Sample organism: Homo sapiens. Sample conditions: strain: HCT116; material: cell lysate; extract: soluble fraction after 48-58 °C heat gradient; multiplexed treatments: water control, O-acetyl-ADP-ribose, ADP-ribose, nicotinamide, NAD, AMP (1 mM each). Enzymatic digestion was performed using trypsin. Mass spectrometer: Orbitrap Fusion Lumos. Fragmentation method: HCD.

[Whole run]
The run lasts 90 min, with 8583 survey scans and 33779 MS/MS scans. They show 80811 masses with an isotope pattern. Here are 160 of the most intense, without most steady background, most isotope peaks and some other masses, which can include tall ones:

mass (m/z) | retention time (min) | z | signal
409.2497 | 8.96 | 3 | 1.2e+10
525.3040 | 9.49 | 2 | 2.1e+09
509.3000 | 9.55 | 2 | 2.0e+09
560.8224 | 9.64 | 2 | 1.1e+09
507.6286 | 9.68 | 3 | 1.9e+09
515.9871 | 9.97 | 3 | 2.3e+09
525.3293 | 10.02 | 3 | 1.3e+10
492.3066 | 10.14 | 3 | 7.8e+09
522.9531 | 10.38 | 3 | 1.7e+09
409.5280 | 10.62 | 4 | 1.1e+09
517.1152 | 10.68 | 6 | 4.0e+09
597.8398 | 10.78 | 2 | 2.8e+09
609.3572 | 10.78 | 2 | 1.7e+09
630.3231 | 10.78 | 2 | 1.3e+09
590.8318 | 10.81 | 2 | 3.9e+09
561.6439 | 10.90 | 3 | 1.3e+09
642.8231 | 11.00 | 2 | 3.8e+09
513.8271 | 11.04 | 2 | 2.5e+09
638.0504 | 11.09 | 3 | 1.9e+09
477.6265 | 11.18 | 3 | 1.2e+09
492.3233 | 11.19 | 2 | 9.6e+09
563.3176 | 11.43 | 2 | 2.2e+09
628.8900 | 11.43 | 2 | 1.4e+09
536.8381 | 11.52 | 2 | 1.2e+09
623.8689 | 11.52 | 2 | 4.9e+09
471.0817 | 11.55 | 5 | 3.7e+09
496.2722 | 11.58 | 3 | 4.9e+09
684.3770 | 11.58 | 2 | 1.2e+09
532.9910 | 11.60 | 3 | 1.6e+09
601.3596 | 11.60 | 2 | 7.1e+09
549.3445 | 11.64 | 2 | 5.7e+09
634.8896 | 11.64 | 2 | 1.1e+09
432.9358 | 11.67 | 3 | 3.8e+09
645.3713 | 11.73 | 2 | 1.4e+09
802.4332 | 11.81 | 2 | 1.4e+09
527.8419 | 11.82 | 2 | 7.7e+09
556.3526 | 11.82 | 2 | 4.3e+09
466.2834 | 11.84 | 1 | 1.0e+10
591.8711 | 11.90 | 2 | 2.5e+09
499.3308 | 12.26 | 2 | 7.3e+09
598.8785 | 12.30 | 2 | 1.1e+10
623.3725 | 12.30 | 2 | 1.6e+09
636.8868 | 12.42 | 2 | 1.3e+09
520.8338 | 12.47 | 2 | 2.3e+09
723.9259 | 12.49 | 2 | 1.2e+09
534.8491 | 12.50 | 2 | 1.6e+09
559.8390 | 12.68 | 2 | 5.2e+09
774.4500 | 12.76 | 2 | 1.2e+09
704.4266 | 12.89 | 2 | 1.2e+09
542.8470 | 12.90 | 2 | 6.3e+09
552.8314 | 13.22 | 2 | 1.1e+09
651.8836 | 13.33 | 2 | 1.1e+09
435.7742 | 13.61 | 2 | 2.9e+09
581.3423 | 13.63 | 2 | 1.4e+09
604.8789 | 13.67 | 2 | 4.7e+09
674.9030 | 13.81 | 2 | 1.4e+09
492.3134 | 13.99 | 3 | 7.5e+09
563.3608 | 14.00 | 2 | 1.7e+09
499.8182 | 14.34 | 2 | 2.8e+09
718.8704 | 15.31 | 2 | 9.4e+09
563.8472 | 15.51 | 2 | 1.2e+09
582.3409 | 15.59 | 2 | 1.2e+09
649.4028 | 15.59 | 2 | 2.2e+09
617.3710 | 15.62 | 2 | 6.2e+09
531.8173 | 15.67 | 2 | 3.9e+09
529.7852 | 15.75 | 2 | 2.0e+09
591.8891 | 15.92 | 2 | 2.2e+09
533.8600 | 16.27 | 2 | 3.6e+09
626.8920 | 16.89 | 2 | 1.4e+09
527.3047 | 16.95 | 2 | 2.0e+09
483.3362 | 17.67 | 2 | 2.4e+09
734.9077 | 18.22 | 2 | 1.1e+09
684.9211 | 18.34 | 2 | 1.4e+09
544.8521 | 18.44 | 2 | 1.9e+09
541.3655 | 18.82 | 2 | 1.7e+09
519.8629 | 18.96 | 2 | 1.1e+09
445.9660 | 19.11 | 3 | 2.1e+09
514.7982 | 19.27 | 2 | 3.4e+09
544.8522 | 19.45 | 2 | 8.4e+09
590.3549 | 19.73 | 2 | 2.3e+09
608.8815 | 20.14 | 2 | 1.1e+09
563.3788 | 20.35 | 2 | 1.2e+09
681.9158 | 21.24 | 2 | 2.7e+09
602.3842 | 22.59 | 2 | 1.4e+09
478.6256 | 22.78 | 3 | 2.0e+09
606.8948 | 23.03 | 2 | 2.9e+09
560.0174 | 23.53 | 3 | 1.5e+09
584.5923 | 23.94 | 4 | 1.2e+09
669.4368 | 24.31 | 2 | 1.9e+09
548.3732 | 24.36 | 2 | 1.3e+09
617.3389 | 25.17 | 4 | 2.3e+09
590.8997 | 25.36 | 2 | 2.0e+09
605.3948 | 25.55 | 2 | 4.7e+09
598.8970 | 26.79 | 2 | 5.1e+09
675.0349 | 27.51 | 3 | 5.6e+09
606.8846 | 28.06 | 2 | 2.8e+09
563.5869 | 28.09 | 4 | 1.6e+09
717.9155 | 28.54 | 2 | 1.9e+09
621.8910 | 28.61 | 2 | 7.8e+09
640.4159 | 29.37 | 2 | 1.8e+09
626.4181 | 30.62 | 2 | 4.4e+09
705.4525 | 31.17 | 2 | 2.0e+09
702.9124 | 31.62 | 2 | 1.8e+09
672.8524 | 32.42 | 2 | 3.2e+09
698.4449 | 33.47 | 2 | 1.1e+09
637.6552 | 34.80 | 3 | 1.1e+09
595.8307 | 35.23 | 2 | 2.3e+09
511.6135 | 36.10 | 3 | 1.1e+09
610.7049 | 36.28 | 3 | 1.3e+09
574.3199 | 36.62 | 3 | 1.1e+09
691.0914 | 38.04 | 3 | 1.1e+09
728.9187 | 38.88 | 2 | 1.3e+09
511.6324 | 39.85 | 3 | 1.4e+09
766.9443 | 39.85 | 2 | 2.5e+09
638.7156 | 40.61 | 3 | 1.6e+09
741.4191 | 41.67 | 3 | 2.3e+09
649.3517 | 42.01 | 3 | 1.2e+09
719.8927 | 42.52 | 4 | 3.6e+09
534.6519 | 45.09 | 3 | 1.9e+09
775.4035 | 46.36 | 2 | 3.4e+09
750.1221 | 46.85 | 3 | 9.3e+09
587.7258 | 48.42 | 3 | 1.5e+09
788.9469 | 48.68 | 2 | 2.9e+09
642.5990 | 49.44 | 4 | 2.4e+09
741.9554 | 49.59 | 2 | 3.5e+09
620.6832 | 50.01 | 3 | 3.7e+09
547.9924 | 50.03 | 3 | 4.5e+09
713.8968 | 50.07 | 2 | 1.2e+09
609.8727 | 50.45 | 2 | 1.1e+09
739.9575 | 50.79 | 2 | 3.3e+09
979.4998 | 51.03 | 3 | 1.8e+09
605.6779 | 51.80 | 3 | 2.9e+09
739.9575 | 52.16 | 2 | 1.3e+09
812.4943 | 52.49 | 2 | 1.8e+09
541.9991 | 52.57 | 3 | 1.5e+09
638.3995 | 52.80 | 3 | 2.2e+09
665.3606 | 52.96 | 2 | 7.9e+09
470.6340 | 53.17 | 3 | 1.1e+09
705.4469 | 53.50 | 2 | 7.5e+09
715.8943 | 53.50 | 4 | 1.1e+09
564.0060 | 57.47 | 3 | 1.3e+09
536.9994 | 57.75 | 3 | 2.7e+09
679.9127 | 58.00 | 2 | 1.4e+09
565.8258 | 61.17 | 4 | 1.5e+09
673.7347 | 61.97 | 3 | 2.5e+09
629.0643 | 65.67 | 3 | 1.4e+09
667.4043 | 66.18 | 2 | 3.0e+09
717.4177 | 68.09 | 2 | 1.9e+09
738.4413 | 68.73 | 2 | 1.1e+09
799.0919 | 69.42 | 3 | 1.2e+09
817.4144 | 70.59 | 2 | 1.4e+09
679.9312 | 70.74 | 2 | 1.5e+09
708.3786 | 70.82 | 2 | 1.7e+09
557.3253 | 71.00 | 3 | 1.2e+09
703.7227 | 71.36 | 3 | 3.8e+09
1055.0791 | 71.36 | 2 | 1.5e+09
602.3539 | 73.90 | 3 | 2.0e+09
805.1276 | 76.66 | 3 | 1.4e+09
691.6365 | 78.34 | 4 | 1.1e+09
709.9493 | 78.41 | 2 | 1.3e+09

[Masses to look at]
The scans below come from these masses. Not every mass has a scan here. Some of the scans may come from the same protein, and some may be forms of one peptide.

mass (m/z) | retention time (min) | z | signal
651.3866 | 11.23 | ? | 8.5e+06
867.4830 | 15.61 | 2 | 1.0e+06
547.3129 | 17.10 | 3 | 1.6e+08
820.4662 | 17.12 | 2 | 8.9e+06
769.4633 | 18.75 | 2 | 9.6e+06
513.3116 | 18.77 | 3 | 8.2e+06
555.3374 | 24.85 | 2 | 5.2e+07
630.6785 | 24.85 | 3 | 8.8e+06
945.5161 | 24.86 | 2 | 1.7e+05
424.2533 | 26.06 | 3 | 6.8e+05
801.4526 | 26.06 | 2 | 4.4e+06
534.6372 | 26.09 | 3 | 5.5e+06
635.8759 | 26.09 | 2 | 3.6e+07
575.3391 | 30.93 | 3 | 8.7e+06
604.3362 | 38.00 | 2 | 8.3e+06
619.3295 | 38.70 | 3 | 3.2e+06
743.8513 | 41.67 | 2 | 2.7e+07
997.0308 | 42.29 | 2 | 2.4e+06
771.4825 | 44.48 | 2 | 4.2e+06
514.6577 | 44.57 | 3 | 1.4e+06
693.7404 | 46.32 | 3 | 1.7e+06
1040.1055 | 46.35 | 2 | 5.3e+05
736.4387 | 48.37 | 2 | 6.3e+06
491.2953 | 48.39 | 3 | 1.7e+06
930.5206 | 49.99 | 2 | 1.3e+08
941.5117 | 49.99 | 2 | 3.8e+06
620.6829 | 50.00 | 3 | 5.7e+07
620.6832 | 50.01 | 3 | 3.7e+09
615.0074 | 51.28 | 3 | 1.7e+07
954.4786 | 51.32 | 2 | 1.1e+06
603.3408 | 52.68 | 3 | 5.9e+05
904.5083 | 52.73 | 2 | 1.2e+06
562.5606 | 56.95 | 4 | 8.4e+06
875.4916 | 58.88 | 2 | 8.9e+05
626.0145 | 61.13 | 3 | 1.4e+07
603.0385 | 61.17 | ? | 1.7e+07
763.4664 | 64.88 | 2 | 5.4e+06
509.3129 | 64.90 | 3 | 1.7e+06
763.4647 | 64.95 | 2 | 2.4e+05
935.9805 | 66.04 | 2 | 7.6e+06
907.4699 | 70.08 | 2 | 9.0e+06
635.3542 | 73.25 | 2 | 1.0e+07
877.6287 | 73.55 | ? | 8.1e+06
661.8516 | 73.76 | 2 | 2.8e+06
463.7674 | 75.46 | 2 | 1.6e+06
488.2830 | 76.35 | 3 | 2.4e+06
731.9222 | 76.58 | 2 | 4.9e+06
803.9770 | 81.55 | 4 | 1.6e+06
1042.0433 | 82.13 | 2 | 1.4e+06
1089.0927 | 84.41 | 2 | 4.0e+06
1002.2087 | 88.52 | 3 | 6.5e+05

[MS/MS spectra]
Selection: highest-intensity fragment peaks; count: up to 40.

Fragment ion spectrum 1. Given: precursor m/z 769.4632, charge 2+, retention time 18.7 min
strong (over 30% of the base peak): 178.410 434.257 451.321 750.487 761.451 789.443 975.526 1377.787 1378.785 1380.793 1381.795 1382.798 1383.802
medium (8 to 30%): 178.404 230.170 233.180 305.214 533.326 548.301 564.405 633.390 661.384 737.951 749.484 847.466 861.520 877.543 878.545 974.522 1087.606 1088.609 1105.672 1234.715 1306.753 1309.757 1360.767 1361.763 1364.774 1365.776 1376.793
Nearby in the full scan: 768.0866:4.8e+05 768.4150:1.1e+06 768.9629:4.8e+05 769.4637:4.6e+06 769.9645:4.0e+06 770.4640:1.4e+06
Potential peptides:
  [TMTpro]-ENIQGQLK[TMTpro] (prob. 0.99)
Fragment annotation:
mz,ion
451.321,y1
564.405,y2
749.484,y4
877.543,y5
434.257,b1
548.301,b2
661.384,b3
789.443,b4
974.522,b6
1087.606,b7
633.390,a3
761.451,a4
305.214,intact tag

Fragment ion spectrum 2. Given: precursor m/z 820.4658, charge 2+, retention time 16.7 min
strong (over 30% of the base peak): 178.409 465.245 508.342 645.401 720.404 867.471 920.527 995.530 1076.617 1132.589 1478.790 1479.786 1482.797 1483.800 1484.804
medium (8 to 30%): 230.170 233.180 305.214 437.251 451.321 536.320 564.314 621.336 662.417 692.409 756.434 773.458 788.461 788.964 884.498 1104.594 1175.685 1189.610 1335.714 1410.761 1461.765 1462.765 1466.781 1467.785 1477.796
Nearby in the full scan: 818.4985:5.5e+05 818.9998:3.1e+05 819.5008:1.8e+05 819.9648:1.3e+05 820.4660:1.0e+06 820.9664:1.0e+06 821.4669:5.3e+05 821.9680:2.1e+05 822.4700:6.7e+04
Potential peptides:
  [TMTpro]-C[Carbamidomethyl]VGVFQHGK[TMTpro] (prob. 0.99)
Fragment annotation:
mz,ion
451.321,y1
508.342,y2
645.401,y3
773.458,y4
920.527,y5
1076.617,y7
1175.685,y8
465.245,b1
564.314,b2
621.336,b3
720.404,b4
867.471,b5
995.530,b6
1132.589,b7
1189.610,b8
756.434,y4-NH3
437.251,a1
536.320,a2
692.409,a4
1104.594,a7
305.214,intact tag

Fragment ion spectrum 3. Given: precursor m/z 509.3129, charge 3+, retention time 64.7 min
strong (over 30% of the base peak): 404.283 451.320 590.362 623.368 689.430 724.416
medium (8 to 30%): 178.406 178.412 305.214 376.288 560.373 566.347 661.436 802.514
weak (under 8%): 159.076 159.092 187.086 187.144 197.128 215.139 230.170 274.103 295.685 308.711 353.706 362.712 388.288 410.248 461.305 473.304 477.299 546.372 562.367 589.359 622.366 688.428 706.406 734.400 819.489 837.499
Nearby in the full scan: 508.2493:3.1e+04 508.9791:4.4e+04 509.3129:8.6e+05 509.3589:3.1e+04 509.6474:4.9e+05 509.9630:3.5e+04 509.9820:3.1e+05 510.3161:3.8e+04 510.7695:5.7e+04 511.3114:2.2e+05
Potential peptides:
  [TMTpro]-VWVLTGDK[TMTpro] (prob. 0.99)
Fragment annotation:
mz,ion
451.320,y1
566.347,y2
623.368,y3
724.416,y4
362.712,y4^2
837.499,y5
404.283,b1
590.362,b2
689.430,b3
802.514,b4
706.406,y4-H2O
353.706,y4-H2O^2
819.489,y5-H2O
410.248,y5-H2O^2
376.288,a1
562.367,a2
661.436,a3
159.076,int(TG)
187.144,int(LT-CO)
197.128,int(LT-H2O)
215.139,int(LT)
274.103,int(TGD)
159.092,imm. W
305.214,intact tag

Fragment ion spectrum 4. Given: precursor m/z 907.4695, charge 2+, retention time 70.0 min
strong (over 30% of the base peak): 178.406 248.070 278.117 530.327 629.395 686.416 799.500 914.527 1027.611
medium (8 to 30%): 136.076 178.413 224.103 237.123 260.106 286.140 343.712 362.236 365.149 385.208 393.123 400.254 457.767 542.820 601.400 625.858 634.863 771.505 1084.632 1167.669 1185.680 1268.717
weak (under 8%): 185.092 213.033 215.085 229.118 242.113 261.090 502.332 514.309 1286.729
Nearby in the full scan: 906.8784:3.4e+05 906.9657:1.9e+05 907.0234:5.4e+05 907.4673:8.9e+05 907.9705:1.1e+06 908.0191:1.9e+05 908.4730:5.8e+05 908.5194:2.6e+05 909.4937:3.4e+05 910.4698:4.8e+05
Potential peptides:
  [TMTpro]-GPAVGIDLGTTYSC[Carbamidomethyl]V (prob. 0.99)
Fragment annotation:
mz,ion
278.117,y2
365.149,y3
362.236,b1
530.327,b3
629.395,b4
686.416,b5
799.500,b6
914.527,b7
1027.611,b8
1084.632,b9
1185.680,b10
1286.729,b11
260.106,y2-H2O
1167.669,b10-H2O
1268.717,b11-H2O
502.332,a3
601.400,a4
771.505,a6
229.118,int(ID)
248.070,int(SC[Carbamidomethyl])
286.140,int(GID)
385.208,int(VGID)
136.076,imm. Y

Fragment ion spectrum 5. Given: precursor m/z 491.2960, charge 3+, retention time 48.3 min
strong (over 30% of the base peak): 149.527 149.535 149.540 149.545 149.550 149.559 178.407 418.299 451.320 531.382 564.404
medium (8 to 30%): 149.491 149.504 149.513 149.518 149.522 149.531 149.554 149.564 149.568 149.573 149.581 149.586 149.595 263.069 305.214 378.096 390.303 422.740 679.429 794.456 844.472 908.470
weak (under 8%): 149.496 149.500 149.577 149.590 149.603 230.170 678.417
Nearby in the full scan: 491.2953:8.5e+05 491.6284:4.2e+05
Potential peptides:
  [TMTpro]-LLM[Oxidation]DDLK[TMTpro] (prob. 0.99)
Fragment annotation:
mz,ion
451.320,y1
564.404,y2
679.429,y3
794.456,y4
418.299,b1
531.382,b2
678.417,b3
908.470,b5
844.472,b5-CH4SO
390.303,a1
378.096,int(M[Oxidation]DD)
305.214,intact tag

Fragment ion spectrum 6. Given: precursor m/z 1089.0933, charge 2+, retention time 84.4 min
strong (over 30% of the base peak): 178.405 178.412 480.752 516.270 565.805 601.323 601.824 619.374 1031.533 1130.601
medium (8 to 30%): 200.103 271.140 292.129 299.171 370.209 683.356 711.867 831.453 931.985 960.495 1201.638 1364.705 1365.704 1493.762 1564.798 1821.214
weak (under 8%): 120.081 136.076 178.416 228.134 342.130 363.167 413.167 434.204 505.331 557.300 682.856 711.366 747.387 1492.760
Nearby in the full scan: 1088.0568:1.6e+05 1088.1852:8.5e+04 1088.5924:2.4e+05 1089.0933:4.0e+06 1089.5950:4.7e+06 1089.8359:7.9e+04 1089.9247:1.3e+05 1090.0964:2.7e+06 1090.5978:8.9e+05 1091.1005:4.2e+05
Potential peptides:
  [TMTpro]-SINPDEAVAYGAAVQAAIL (prob. 0.99)
Fragment annotation:
mz,ion
505.331,b2
619.374,b3
831.453,b5
960.495,b6
1031.533,b7
1130.601,b8
1201.638,b9
1364.705,b10
1492.760,b12
200.103,int(GAA)
271.140,int(QAA)
292.129,int(AYG)
299.171,int(AVQ)
342.130,int(PDE)
363.167,int(AYGA)
370.209,int(AAVQ)
413.167,int(PDEA)
136.076,imm. Y
1365.704,b10 M+1
1493.762,b12 M+1

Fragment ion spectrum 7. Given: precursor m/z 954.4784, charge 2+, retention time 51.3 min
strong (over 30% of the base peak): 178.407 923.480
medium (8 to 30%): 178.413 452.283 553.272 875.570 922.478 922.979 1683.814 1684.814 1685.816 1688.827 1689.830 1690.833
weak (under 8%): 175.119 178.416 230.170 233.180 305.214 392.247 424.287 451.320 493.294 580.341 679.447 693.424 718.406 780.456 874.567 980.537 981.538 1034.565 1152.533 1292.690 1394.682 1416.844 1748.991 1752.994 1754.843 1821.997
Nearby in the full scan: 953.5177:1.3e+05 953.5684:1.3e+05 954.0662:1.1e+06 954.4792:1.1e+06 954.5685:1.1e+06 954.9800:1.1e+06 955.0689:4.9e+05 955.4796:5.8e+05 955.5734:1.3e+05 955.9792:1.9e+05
Potential peptides:
  [TMTpro]-FQLSAEIM[Oxidation]DYQSR (prob. 0.90)
Fragment annotation:
mz,ion
175.119,y1
553.272,y4
452.283,b1
580.341,b2
693.424,b3
780.456,b4
980.537,b6
424.287,a1
922.478,precursor-CH4SO^2
305.214,intact tag
922.979,precursor-CH4SO^2 M+1

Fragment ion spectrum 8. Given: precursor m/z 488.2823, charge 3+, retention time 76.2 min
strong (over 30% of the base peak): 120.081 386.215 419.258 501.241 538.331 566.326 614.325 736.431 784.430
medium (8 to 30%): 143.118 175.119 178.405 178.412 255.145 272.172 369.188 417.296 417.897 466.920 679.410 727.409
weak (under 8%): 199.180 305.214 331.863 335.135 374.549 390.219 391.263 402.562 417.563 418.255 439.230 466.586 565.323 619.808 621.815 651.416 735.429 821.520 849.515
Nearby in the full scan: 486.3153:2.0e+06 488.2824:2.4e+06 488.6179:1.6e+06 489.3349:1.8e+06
Potential peptides:
  [TMTpro]-NFLGLLDNPR (prob. 0.99)
Fragment annotation:
mz,ion
175.119,y1
272.172,y2
386.215,y3
501.241,y4
614.325,y5
727.409,y6
784.430,y7
419.258,b1
566.326,b2
679.410,b3
736.431,b4
849.515,b5
255.145,y2-NH3
369.188,y3-NH3
391.263,a1
538.331,a2
651.416,a3
821.520,a5
120.081,imm. F
305.214,intact tag

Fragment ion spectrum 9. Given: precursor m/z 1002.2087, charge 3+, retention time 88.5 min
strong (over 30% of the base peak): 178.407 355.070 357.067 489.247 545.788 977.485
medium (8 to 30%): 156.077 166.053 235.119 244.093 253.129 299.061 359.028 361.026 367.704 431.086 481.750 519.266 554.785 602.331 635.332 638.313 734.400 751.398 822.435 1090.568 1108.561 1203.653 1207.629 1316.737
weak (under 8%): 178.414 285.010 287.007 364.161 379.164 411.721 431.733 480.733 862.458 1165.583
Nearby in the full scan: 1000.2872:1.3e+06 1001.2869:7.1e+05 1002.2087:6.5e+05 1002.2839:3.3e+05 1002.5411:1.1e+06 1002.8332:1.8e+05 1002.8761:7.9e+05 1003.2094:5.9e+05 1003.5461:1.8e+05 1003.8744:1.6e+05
Potential peptides:
  [TMTpro]-SENVQDLLLLDVTPLSLGIETAGGVM[Oxidation] (prob. 0.90)
Fragment annotation:
mz,ion
166.053,y1
379.164,y4
635.332,b3
734.400,b4
862.458,b5
977.485,b6
1090.568,b7
1203.653,b8
1316.737,b9

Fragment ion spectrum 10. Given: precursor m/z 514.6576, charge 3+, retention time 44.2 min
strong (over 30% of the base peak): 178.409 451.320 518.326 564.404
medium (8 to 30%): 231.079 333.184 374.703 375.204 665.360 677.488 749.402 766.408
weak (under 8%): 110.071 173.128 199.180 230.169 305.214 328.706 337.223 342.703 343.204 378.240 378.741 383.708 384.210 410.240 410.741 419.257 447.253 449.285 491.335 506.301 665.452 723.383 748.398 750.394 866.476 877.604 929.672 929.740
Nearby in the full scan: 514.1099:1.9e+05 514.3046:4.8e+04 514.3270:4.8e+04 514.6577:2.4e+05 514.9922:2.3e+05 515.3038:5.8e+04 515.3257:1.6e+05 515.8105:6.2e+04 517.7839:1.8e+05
Potential peptides:
  [TMTpro]-GGVM[Oxidation]TVLIK[TMTpro] (prob. 0.99)
Fragment annotation:
mz,ion
451.320,y1
564.404,y2
677.488,y3
877.604,y5
419.257,b2
518.326,b3
665.360,b4
766.408,b5
748.398,b5-H2O
305.214,intact tag

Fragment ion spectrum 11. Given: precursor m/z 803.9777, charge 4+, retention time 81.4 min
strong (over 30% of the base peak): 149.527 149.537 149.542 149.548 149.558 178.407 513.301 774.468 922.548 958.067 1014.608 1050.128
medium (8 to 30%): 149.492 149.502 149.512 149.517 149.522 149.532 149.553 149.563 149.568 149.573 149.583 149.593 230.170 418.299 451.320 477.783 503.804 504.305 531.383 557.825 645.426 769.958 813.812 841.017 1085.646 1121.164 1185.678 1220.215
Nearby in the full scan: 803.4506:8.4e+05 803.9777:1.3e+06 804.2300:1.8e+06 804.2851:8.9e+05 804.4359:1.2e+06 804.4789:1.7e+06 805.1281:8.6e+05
Potential peptides:
  [TMTpro]-IINEPTAAAIAYGLDK[TMTpro]K[TMTpro]VGAER (prob. 0.99)
Fragment annotation:
mz,ion
841.017,y10^2
922.548,y11^2
958.067,y12^2
1014.608,y13^2
1050.128,y14^2
1085.646,y15^2
1121.164,y16^2
1220.215,y18^2
813.812,y18^3
418.299,b1
531.383,b2
645.426,b3
774.468,b4
1185.678,b9

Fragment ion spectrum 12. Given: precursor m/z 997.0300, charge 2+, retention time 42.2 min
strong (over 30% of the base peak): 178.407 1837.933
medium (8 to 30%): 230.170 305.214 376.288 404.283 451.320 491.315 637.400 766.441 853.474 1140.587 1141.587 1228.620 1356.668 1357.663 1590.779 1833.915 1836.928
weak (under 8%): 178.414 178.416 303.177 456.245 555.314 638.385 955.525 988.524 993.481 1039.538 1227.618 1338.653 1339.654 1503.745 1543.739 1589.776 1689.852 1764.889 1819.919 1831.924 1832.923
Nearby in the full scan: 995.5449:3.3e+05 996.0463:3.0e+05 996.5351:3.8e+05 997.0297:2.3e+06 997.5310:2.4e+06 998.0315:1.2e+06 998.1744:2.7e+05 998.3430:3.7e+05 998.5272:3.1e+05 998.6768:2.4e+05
Potential peptides:
  [TMTpro]-VSFQSTGESEWK[TMTpro] (prob. 0.99)
Fragment annotation:
mz,ion
451.320,y1
637.400,y2
1039.538,y6
1589.776,y11
404.283,b1
491.315,b2
638.385,b3
766.441,b4
853.474,b5
1140.587,b8
1227.618,b9
1356.668,b10
1338.653,b10-H2O
376.288,a1
988.524,precursor-NH3^2
305.214,intact tag
1141.587,b8 M+1
1339.654,b10-H2O M+1
1357.663,b10 M+1

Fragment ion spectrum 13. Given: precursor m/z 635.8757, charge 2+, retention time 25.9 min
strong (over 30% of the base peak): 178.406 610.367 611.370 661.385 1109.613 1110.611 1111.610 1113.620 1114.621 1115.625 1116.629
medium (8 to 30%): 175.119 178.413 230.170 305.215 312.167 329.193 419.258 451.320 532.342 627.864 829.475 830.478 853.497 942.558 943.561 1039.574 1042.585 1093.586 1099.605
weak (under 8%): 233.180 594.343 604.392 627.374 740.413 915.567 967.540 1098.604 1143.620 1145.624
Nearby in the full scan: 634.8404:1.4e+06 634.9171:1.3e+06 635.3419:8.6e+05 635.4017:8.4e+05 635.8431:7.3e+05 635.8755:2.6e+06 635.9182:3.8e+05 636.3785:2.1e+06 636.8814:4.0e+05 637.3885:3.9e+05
Potential peptides:
  [TMTpro]-NLEPALPGR (prob. 0.99)
Fragment annotation:
mz,ion
175.119,y1
329.193,y3
610.367,y6
419.258,b1
532.342,b2
661.385,b3
829.475,b5
942.558,b6
312.167,y3-NH3
305.215,intact tag

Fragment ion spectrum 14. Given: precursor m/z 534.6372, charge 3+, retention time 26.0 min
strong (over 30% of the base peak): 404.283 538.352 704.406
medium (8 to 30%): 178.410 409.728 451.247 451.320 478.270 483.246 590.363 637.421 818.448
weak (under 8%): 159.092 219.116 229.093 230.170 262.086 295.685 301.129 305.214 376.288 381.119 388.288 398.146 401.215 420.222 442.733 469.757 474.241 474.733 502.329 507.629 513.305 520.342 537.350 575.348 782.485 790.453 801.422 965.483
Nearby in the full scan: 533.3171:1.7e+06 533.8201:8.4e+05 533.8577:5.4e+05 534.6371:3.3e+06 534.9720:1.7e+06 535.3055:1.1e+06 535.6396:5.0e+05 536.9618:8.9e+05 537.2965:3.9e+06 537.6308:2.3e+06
Potential peptides:
  [TMTpro]-VWNNM[Oxidation]VSK[TMTpro] (prob. 0.99)
Fragment annotation:
mz,ion
451.320,y1
538.352,y2
637.421,y3
404.283,b1
590.363,b2
704.406,b3
818.448,b4
965.483,b5
520.342,y2-H2O
801.422,b4-NH3
376.288,a1
790.453,a4
513.305,precursor-CH4SO^3
229.093,int(NN)
262.086,int(NM[Oxidation])
301.129,int(WN)
159.092,imm. W
305.214,intact tag

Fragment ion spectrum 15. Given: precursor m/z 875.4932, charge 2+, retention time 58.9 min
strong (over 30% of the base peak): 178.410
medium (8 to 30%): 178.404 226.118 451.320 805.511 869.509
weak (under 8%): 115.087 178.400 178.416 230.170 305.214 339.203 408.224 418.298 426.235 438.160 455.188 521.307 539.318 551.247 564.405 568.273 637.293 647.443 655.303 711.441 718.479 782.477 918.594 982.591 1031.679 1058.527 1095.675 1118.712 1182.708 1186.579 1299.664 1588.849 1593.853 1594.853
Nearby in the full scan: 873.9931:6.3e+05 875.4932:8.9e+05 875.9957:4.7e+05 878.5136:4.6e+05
Potential peptides:
  NDPQLSLISAM[Oxidation]IK[TMTpro] (prob. 0.99)
Fragment annotation:
mz,ion
451.320,y1
564.405,y2
711.441,y3
782.477,y4
869.509,y5
982.591,y6
1095.675,y7
1182.708,y8
455.188,b4
568.273,b5
655.303,b6
1186.579,b11
1299.664,b12
647.443,y3-CH4SO
718.479,y4-CH4SO
805.511,y5-CH4SO
918.594,y6-CH4SO
1031.679,y7-CH4SO
1118.712,y8-CH4SO
438.160,b4-NH3
551.247,b5-NH3
637.293,b6-H2O
339.203,int(PQL)
426.235,int(PQLS)
539.318,int(PQLSL)
305.214,intact tag

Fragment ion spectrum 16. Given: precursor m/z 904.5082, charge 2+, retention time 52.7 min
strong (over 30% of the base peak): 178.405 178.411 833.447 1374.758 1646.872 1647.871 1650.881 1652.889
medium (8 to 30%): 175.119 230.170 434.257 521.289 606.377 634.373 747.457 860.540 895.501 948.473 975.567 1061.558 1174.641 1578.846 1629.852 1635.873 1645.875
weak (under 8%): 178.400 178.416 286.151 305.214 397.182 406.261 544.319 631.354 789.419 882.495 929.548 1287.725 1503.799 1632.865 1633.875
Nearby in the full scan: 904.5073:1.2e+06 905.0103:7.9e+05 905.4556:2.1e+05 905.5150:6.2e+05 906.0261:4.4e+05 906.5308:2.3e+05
Potential peptides:
  [TMTpro]-ESLLLDTTSLQQR (prob. 0.99)
Fragment annotation:
mz,ion
175.119,y1
544.319,y4
631.354,y5
833.447,y7
948.473,y8
1061.558,y9
1174.641,y10
1287.725,y11
1374.758,y12
434.257,b1
521.289,b2
634.373,b3
747.457,b4
860.540,b5
975.567,b6
286.151,y2-NH3
406.261,a1
606.377,a3
895.501,precursor-H2O^2
305.214,intact tag

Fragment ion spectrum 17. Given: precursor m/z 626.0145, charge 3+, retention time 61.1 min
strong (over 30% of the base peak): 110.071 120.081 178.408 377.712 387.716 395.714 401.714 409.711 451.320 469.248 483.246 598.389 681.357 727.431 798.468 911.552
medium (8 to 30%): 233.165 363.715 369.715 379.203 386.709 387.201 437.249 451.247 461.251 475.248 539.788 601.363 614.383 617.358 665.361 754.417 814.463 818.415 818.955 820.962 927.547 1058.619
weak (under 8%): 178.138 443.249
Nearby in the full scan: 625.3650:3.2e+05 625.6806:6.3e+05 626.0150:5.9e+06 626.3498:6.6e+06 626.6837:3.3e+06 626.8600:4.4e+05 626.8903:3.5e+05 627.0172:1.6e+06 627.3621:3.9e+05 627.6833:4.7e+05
Potential peptides:
  [TMTpro]-M[Dioxidation]VNHFIAEFK[TMTpro] (prob. 0.90)
Fragment annotation:
mz,ion
451.320,y1
598.389,y2
727.431,y3
798.468,y4
911.552,y5
1058.619,y6
437.249,y8^3
681.357,b3
818.415,b4
409.711,b4^2
483.246,b5^2
539.788,b6^2
110.071,imm. H
120.081,imm. F

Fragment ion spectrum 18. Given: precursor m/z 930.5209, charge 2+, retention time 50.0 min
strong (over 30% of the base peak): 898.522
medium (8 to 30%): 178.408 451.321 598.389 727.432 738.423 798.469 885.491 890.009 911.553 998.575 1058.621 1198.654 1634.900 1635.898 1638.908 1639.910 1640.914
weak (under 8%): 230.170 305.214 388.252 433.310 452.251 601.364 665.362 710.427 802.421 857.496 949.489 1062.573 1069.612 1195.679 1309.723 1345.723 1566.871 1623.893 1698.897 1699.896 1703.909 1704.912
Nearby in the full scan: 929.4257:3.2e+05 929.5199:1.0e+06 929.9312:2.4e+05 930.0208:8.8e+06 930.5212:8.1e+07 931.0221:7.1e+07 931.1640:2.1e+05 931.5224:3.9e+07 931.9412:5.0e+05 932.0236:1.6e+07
Relative to scan 17, the neutral mass is about 15.99 Da lighter. The peaks in common include scan 17's y1, y2, y3, y4, y5 and y6. Moved by the same mass: that scan's b3 to 665.362, b4 to 802.421.
Potential peptides:
  [TMTpro]-M[Oxidation]VNHFIAEFK[TMTpro] (prob. 0.99)
Fragment annotation:
mz,ion
451.321,y1
598.389,y2
727.432,y3
798.469,y4
911.553,y5
1058.621,y6
1195.679,y7
1309.723,y8
452.251,b1
665.362,b3
802.421,b4
949.489,b5
1062.573,b6
433.310,y1-H2O
601.364,b3-CH4SO
738.423,b4-CH4SO
885.491,b5-CH4SO
998.575,b6-CH4SO
1069.612,b7-CH4SO
1198.654,b8-CH4SO
1345.723,b9-CH4SO
898.522,precursor-CH4SO^2
305.214,intact tag

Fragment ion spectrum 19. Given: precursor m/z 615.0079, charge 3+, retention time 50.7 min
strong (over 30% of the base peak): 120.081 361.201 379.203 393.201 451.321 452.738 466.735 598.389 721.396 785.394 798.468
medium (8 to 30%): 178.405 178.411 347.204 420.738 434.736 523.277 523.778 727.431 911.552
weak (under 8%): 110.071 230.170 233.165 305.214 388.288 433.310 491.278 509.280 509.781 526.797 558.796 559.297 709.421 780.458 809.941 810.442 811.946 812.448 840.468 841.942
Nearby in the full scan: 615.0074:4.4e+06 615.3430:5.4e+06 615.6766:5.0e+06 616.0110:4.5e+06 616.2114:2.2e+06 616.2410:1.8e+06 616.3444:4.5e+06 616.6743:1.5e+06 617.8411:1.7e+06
Relative to scan 18, this peptide measures about 17.03 Da lighter. Shared peaks include scan 18's y1, y2, y3, y4 and y5. Shifted by that mass: that scan's b4 to 785.394.
Potential peptides:
  [TMTpro]-M[Oxidation]VN[Ammonia-loss]HFIAEFK[TMTpro] (prob. 0.70)
Fragment annotation:
mz,ion
451.321,y1
598.389,y2
727.431,y3
798.468,y4
911.552,y5
785.394,b4
393.201,b4^2
466.735,b5^2
523.277,b6^2
558.796,b7^2
433.310,y1-H2O
709.421,y3-H2O
780.458,y4-H2O
721.396,b4-CH4SO
110.071,imm. H
120.081,imm. F
305.214,intact tag
523.778,b6^2 M+1
559.297,b7^2 M+1

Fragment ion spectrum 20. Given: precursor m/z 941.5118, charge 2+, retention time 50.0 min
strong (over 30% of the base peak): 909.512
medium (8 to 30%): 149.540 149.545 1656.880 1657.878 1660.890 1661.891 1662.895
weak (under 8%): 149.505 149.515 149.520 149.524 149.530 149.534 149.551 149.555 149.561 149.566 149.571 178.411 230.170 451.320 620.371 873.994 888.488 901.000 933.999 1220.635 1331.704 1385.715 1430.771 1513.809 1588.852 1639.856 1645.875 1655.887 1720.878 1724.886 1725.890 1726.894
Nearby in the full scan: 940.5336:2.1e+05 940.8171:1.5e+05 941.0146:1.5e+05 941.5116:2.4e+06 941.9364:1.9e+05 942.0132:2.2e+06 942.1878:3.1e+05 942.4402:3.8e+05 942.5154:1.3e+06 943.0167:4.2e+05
Potential peptides:
  [TMTpro]-M[Oxidation]VNHFIAEFK[TMTpro] + a sodium ion in place of a proton (+21.982 Da) (site open) (prob. 0.40)
Fragment annotation:
mz,ion
451.320,y1
1331.704,y8
1430.771,y9
1220.635,b8-CH4SO
909.512,precursor-CH4SO^2

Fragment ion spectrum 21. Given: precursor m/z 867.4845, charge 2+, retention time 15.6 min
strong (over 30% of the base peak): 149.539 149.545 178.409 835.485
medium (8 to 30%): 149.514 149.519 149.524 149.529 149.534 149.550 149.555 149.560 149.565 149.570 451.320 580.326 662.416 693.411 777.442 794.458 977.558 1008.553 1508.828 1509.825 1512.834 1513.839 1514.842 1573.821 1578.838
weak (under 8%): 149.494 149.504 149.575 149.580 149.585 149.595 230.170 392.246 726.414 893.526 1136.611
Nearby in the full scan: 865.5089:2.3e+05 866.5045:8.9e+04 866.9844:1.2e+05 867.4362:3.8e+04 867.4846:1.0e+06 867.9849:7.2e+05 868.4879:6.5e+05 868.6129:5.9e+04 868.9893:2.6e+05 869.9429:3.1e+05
Potential peptides:
  [TMTpro]-SSTITVDQM[Oxidation]K[TMTpro] (prob. 0.90)
Fragment annotation:
mz,ion
451.320,y1
726.414,y3
392.246,b1
580.326,b3
693.411,b4
794.458,b5
893.526,b6
1008.553,b7
1136.611,b8
662.416,y3-CH4SO
777.442,y4-CH4SO
977.558,y6-CH4SO
835.485,precursor-CH4SO^2

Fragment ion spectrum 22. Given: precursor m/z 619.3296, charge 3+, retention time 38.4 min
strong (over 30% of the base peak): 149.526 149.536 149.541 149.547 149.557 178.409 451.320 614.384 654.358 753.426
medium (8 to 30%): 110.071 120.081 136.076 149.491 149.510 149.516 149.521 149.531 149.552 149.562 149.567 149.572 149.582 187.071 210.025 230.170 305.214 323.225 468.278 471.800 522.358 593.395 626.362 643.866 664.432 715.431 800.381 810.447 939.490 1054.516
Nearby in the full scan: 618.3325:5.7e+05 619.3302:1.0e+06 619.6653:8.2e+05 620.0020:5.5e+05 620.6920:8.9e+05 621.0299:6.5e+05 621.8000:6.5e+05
Potential peptides:
  [TMTpro]-YWVGEDSTYK[TMTpro] (prob. 0.99)
Fragment annotation:
mz,ion
451.320,y1
614.384,y2
715.431,y3
468.278,b1
654.358,b2
753.426,b3
810.447,b4
939.490,b5
1054.516,b6
626.362,a2
136.076,imm. Y
305.214,intact tag

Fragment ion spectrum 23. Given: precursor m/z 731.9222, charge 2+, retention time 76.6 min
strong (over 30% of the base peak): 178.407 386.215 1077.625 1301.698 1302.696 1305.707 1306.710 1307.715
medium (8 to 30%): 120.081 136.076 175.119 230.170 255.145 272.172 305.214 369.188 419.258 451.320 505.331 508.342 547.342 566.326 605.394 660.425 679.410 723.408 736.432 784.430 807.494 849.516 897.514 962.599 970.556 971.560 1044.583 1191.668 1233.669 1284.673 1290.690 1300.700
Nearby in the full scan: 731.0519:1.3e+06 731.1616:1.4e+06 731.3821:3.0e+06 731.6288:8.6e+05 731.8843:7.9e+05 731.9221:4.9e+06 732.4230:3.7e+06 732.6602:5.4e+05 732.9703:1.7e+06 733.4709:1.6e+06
The same neutral mass as scan 8, at another charge and at about the same time. Shared peaks include that scan's b2, b3, b4, b5, y1, y2, y3 and y7.
Potential peptides:
  [TMTpro]-NFLGLLDNPR (prob. 0.99)
Fragment annotation:
mz,ion
175.119,y1
272.172,y2
386.215,y3
784.430,y7
897.514,y8
1044.583,y9
419.258,b1
566.326,b2
679.410,b3
736.432,b4
849.516,b5
962.599,b6
1077.625,b7
1191.668,b8
255.145,y2-NH3
369.188,y3-NH3
723.408,precursor-NH3^2
120.081,imm. F
305.214,intact tag

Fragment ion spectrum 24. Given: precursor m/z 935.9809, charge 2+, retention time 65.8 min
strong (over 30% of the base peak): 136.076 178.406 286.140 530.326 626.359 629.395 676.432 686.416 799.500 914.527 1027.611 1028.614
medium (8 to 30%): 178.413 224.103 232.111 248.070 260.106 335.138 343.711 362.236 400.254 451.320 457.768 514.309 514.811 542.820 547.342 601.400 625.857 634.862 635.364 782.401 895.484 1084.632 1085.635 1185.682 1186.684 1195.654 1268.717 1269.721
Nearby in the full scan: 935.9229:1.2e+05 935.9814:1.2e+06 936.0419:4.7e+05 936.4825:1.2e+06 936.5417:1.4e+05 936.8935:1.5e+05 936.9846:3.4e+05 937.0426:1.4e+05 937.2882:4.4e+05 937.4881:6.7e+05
Relative to scan 4, the neutral mass is about 57.02 Da heavier. Recurring here: that scan's b3, b4, b5, b6, b7, b8, b9 and b10. Moved by the same mass: scan 4's y2 to 335.138 (y3 here).
Potential peptides:
  [TMTpro]-GPAVGIDLGTTYSC[Carbamidomethyl]VG (prob. 0.99)
Fragment annotation:
mz,ion
335.138,y3
362.236,b1
530.326,b3
629.395,b4
686.416,b5
799.500,b6
914.527,b7
1027.611,b8
1084.632,b9
1185.682,b10
1268.717,b11-H2O
601.400,a4
232.111,int(C[Carbamidomethyl]V-CO)
248.070,int(SC[Carbamidomethyl])
260.106,int(C[Carbamidomethyl]V)
286.140,int(GID)
136.076,imm. Y
1028.614,b8 M+1
1085.635,b9 M+1
1186.684,b10 M+1
1269.721,b11-H2O M+1

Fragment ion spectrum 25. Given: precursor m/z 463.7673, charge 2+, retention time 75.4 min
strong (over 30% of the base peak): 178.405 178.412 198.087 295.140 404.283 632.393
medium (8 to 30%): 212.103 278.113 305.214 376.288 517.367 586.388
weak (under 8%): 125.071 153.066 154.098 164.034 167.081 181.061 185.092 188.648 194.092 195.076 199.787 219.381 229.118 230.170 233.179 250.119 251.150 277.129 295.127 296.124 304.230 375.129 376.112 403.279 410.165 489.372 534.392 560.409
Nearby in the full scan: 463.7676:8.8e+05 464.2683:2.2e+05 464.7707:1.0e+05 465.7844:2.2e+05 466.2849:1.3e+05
Potential peptides: no confident match

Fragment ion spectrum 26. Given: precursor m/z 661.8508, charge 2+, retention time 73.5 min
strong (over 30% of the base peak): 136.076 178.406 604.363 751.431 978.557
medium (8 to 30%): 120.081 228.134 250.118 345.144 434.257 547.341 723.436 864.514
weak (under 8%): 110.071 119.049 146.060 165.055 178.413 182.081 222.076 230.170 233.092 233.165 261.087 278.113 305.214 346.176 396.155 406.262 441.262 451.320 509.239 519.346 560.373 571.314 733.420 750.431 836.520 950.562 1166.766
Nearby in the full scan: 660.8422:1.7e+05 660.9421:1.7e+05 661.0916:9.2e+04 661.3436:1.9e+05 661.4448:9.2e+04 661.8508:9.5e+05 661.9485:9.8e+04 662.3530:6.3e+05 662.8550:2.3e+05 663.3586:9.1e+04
Potential peptides:
  [TMTpro]-EIGFINYY (prob. 0.99)
Fragment annotation:
mz,ion
182.081,y1
345.144,y2
434.257,b1
547.341,b2
604.363,b3
751.431,b4
864.514,b5
978.557,b6
733.420,b4-H2O
406.262,a1
519.346,a2
723.436,a4
836.520,a5
950.562,a6
228.134,int(IN)
250.118,int(NY-CO)
278.113,int(NY)
120.081,imm. F
136.076,imm. Y
305.214,intact tag

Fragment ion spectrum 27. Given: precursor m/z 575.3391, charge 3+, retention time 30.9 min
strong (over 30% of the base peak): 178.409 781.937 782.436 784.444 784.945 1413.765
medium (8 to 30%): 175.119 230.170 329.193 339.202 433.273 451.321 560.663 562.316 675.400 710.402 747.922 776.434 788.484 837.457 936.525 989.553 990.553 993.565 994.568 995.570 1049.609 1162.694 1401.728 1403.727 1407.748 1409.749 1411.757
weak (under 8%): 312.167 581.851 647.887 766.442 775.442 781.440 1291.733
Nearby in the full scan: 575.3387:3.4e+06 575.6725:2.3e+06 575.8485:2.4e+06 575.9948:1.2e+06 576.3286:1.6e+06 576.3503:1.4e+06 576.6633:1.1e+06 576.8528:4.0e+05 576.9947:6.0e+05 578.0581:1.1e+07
Potential peptides:
  [TMTpro]-GAELLVLLVNHGQG (prob. 0.75)
Fragment annotation:
mz,ion
837.457,y8
936.525,y9
1049.609,y10
1162.694,y11
581.851,y11^2
1291.733,y12
433.273,b2
562.316,b3
675.400,b4
788.484,b5

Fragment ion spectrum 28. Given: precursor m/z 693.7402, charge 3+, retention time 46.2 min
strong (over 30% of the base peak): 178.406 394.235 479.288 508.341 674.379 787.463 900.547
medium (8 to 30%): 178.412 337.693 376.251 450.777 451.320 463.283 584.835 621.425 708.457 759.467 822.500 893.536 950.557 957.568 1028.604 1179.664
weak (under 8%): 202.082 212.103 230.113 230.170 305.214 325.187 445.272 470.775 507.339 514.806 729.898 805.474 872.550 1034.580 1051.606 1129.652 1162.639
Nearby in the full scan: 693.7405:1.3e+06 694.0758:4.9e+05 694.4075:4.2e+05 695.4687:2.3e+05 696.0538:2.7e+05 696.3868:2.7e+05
Potential peptides:
  [TMTpro]-ASPNLIGATGANSLGK[TMTpro] (prob. 0.99)
Fragment annotation:
mz,ion
451.320,y1
508.341,y2
621.425,y3
708.457,y4
822.500,y5
893.536,y6
950.557,y7
1051.606,y8
1179.664,y10
376.251,b1
463.283,b2
674.379,b4
787.463,b5
900.547,b6
957.568,b7
1028.604,b8
1129.652,b9
805.474,y5-NH3
1034.580,y8-NH3
1162.639,y10-NH3
445.272,b2-H2O
759.467,a5
872.550,a6
202.082,int(NS)
212.103,int(PN)
230.113,int(GAT)
325.187,int(PNL)
305.214,intact tag

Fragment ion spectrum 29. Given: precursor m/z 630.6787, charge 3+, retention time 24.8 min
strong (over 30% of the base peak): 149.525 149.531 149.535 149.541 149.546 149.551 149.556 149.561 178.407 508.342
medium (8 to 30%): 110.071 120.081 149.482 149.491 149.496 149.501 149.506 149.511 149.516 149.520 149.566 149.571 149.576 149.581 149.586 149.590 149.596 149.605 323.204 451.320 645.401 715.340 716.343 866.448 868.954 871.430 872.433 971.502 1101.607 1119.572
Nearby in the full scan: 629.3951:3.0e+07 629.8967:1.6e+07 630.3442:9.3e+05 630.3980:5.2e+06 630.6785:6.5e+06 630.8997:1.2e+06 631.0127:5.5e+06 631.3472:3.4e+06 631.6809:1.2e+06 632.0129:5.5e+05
Against scan 2, the neutral mass is about 250.10 Da heavier. The peaks in common include that scan's y1, y2 and y3. Moved by the same mass: that scan's b1 to 715.340 (b3 here), b3 to 871.430 (b5 here).
Potential peptides:
  [TMTpro]-YSC[Carbamidomethyl]VGVFQHGK[TMTpro] (prob. 0.99)
Fragment annotation:
mz,ion
451.320,y1
508.342,y2
645.401,y3
323.204,y3^2
715.340,b3
871.430,b5
110.071,imm. H
120.081,imm. F

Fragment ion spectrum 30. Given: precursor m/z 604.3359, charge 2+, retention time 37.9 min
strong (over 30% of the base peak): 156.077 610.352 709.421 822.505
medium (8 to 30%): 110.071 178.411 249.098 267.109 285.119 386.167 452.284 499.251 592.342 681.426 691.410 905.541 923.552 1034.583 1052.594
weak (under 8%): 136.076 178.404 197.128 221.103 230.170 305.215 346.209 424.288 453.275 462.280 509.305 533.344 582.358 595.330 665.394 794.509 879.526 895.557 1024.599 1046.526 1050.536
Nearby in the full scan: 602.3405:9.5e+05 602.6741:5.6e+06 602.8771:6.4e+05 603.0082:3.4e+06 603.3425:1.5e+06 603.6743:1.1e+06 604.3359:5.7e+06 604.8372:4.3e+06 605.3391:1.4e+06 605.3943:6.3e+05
Potential peptides:
  [TMTpro]-FGTVLTEH (prob. 0.99)
Fragment annotation:
mz,ion
156.077,y1
285.119,y2
386.167,y3
499.251,y4
452.284,b1
509.305,b2
610.352,b3
709.421,b4
822.505,b5
923.552,b6
1052.594,b7
267.109,y2-H2O
592.342,b3-H2O
691.410,b4-H2O
905.541,b6-H2O
1034.583,b7-H2O
424.288,a1
582.358,a3
681.426,a4
794.509,a5
895.557,a6
1024.599,a7
595.330,precursor-H2O^2
110.071,imm. H
305.215,intact tag

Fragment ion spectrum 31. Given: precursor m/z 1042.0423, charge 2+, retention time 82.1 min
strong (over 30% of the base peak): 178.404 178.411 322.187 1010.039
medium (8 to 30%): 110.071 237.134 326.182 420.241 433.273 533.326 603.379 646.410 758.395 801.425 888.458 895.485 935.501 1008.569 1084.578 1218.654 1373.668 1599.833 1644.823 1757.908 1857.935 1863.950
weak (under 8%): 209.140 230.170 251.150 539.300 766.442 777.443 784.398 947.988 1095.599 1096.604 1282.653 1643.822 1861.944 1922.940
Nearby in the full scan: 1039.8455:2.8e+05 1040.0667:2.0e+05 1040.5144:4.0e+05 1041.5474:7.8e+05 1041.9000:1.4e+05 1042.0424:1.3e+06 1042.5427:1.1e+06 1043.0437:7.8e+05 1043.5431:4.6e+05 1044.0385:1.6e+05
Potential peptides:
  [TMTpro]-DLLSSDM[Oxidation]ISPPLGDFR (prob. 0.90)
Fragment annotation:
mz,ion
322.187,y2
801.425,y7
888.458,y8
420.241,b1
533.326,b2
646.410,b3
935.501,b6
1282.653,b9
784.398,y7-NH3
1084.578,y10-CH4SO
1373.668,y13-CH4SO
1599.833,y15-CH4SO
1218.654,b9-CH4SO
1010.039,precursor-CH4SO^2

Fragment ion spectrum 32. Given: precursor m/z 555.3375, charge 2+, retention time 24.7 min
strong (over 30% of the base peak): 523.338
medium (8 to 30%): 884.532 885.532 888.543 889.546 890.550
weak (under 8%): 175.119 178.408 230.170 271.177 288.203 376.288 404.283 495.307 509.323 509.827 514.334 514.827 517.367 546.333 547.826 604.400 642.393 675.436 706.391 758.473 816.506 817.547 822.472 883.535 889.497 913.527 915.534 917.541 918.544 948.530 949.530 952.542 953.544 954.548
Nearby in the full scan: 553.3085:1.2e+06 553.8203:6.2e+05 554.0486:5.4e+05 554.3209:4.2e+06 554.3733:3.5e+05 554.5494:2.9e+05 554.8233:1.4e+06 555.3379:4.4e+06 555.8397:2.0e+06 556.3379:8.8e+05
Potential peptides:
  [TMTpro]-VLSAM[Oxidation]IR (prob. 0.90)
Fragment annotation:
mz,ion
175.119,y1
288.203,y2
706.391,y6
404.283,b1
517.367,b2
604.400,b3
675.436,b4
822.472,b5
271.177,y2-NH3
642.393,y6-CH4SO
758.473,b5-CH4SO
917.541,b6-H2O
376.288,a1
523.338,precursor-CH4SO^2
546.333,precursor-H2O^2
918.544,b6-H2O M+1

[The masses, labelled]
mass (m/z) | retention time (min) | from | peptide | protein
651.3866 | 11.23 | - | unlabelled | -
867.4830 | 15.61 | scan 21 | [TMTpro]-SSTITVDQM[Oxidation]K[TMTpro] | PDCD4
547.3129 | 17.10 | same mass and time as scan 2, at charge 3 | [TMTpro]-C[Carbamidomethyl]VGVFQHGK[TMTpro] | HSPA8 (or a close relative)
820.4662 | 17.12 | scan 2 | [TMTpro]-C[Carbamidomethyl]VGVFQHGK[TMTpro] | HSPA8 (or a close relative)
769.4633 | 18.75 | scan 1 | [TMTpro]-ENIQGQLK[TMTpro] | FYCO1
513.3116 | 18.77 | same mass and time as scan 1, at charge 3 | [TMTpro]-ENIQGQLK[TMTpro] | FYCO1
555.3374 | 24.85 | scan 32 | [TMTpro]-VLSAM[Oxidation]IR | DNPH1
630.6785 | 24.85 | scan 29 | [TMTpro]-YSC[Carbamidomethyl]VGVFQHGK[TMTpro] | HSPA8 (or a close relative)
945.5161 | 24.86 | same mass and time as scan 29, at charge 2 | [TMTpro]-YSC[Carbamidomethyl]VGVFQHGK[TMTpro] | HSPA8 (or a close relative)
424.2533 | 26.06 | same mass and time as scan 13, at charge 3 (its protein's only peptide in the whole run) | [TMTpro]-NLEPALPGR | MORF4L2 (rests on one peptide)
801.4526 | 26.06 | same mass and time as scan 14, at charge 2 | [TMTpro]-VWNNM[Oxidation]VSK[TMTpro] | PUS7
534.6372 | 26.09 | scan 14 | [TMTpro]-VWNNM[Oxidation]VSK[TMTpro] | PUS7
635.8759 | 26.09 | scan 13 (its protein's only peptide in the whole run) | [TMTpro]-NLEPALPGR | MORF4L2 (rests on one peptide)
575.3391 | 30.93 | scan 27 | [TMTpro]-GAELLVLLVNHGQG (uncertain) | DAPK1, if the peptide is right
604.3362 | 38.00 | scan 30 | [TMTpro]-FGTVLTEH | DNPH1
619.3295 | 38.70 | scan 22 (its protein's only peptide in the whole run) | [TMTpro]-YWVGEDSTYK[TMTpro] | RPL15 (rests on one peptide)
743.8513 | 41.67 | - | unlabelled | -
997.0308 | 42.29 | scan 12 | [TMTpro]-VSFQSTGESEWK[TMTpro] | C1QBP
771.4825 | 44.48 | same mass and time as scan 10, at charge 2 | [TMTpro]-GGVM[Oxidation]TVLIK[TMTpro] | HSPA8
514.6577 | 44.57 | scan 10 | [TMTpro]-GGVM[Oxidation]TVLIK[TMTpro] | HSPA8
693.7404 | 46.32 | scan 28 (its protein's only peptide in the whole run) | [TMTpro]-ASPNLIGATGANSLGK[TMTpro] | MEF2A (rests on one peptide)
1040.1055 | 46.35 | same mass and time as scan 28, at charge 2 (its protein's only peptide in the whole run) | [TMTpro]-ASPNLIGATGANSLGK[TMTpro] | MEF2A (rests on one peptide)
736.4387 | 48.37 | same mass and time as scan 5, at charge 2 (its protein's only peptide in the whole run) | [TMTpro]-LLM[Oxidation]DDLK[TMTpro] | ACSL1 (rests on one peptide)
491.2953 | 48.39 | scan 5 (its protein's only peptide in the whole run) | [TMTpro]-LLM[Oxidation]DDLK[TMTpro] | ACSL1 (rests on one peptide)
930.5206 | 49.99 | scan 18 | [TMTpro]-M[Oxidation]VNHFIAEFK[TMTpro] | HSPA8
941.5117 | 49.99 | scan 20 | [TMTpro]-M[Oxidation]VNHFIAEFK[TMTpro] with a sodium ion in place of a proton (+21.982 Da); the site is not settled (only a guess) | HSPA8, if the peptide is right
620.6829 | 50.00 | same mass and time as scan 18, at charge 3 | [TMTpro]-M[Oxidation]VNHFIAEFK[TMTpro] | HSPA8
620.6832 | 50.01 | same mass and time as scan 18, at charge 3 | [TMTpro]-M[Oxidation]VNHFIAEFK[TMTpro] | HSPA8
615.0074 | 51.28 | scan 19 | [TMTpro]-M[Oxidation]VN[Ammonia-loss]HFIAEFK[TMTpro] (uncertain) | HSPA8, if the peptide is right
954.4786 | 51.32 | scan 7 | [TMTpro]-FQLSAEIM[Oxidation]DYQSR | FYCO1
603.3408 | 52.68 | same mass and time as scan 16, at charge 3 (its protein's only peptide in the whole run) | [TMTpro]-ESLLLDTTSLQQR | CLSTN3 (rests on one peptide)
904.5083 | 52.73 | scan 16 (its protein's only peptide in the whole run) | [TMTpro]-ESLLLDTTSLQQR | CLSTN3 (rests on one peptide)
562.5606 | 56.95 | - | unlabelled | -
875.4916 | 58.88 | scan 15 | NDPQLSLISAM[Oxidation]IK[TMTpro] | STAM
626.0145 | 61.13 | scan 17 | [TMTpro]-M[Dioxidation]VNHFIAEFK[TMTpro] | HSPA8
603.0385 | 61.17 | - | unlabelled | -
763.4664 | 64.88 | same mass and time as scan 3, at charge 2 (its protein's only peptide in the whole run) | [TMTpro]-VWVLTGDK[TMTpro] | ATP11A (or a close relative) (rests on one peptide)
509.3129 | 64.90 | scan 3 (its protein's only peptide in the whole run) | [TMTpro]-VWVLTGDK[TMTpro] | ATP11A (or a close relative) (rests on one peptide)
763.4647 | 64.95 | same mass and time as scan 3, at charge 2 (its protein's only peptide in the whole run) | [TMTpro]-VWVLTGDK[TMTpro] | ATP11A (or a close relative) (rests on one peptide)
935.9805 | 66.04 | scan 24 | [TMTpro]-GPAVGIDLGTTYSC[Carbamidomethyl]VG | HSPA8
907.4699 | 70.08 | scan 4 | [TMTpro]-GPAVGIDLGTTYSC[Carbamidomethyl]V | HSPA8
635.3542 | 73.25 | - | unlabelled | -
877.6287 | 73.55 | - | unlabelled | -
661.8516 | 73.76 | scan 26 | [TMTpro]-EIGFINYY | PUS7
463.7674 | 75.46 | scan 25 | unlabelled | -
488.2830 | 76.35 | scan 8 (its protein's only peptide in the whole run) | [TMTpro]-NFLGLLDNPR | SPTLC1 (rests on one peptide)
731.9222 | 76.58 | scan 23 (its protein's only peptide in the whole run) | [TMTpro]-NFLGLLDNPR | SPTLC1 (rests on one peptide)
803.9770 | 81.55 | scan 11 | [TMTpro]-IINEPTAAAIAYGLDK[TMTpro]K[TMTpro]VGAER | HSPA8
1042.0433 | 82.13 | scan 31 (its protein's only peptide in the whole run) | [TMTpro]-DLLSSDM[Oxidation]ISPPLGDFR | CDC42EP2 (rests on one peptide)
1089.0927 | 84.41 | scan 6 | [TMTpro]-SINPDEAVAYGAAVQAAIL | HSPA8 (or a close relative)
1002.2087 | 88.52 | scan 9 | [TMTpro]-SENVQDLLLLDVTPLSLGIETAGGVM[Oxidation] | HSPA8 (or a close relative)

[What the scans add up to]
- Scans 1 and 7: 2 peptides of FYVE and coiled-coil domain-containing protein 1 (FYCO1, Q9BQS8). These scans cover residues 1005-1017 and 1430-1437 of its 1478 residues.
- Scans 2, 4, 6, 9, 10, 11, 17, 18, 24 and 29: 9 peptides of Heat shock cognate 71 kDa protein (HSPA8, P11142). These scans cover residues 4-25, 172-193, 237-246, 362-380 and 385-415 of its 646 residues. 4 of the peptides could also come from a close relative. Scans 19 and 20 may belong here too.
- Scans 14 and 26: 2 peptides of Pseudouridylate synthase 7 homolog (PUS7, Q96PZ0). These scans cover residues 368-375 and 483-490 of its 661 residues.
- Scans 30 and 32: 2 peptides of 5-hydroxymethyl-dUMP N-hydrolase (DNPH1, O43598). These scans cover residues 49-56 and 126-132 of its 174 residues.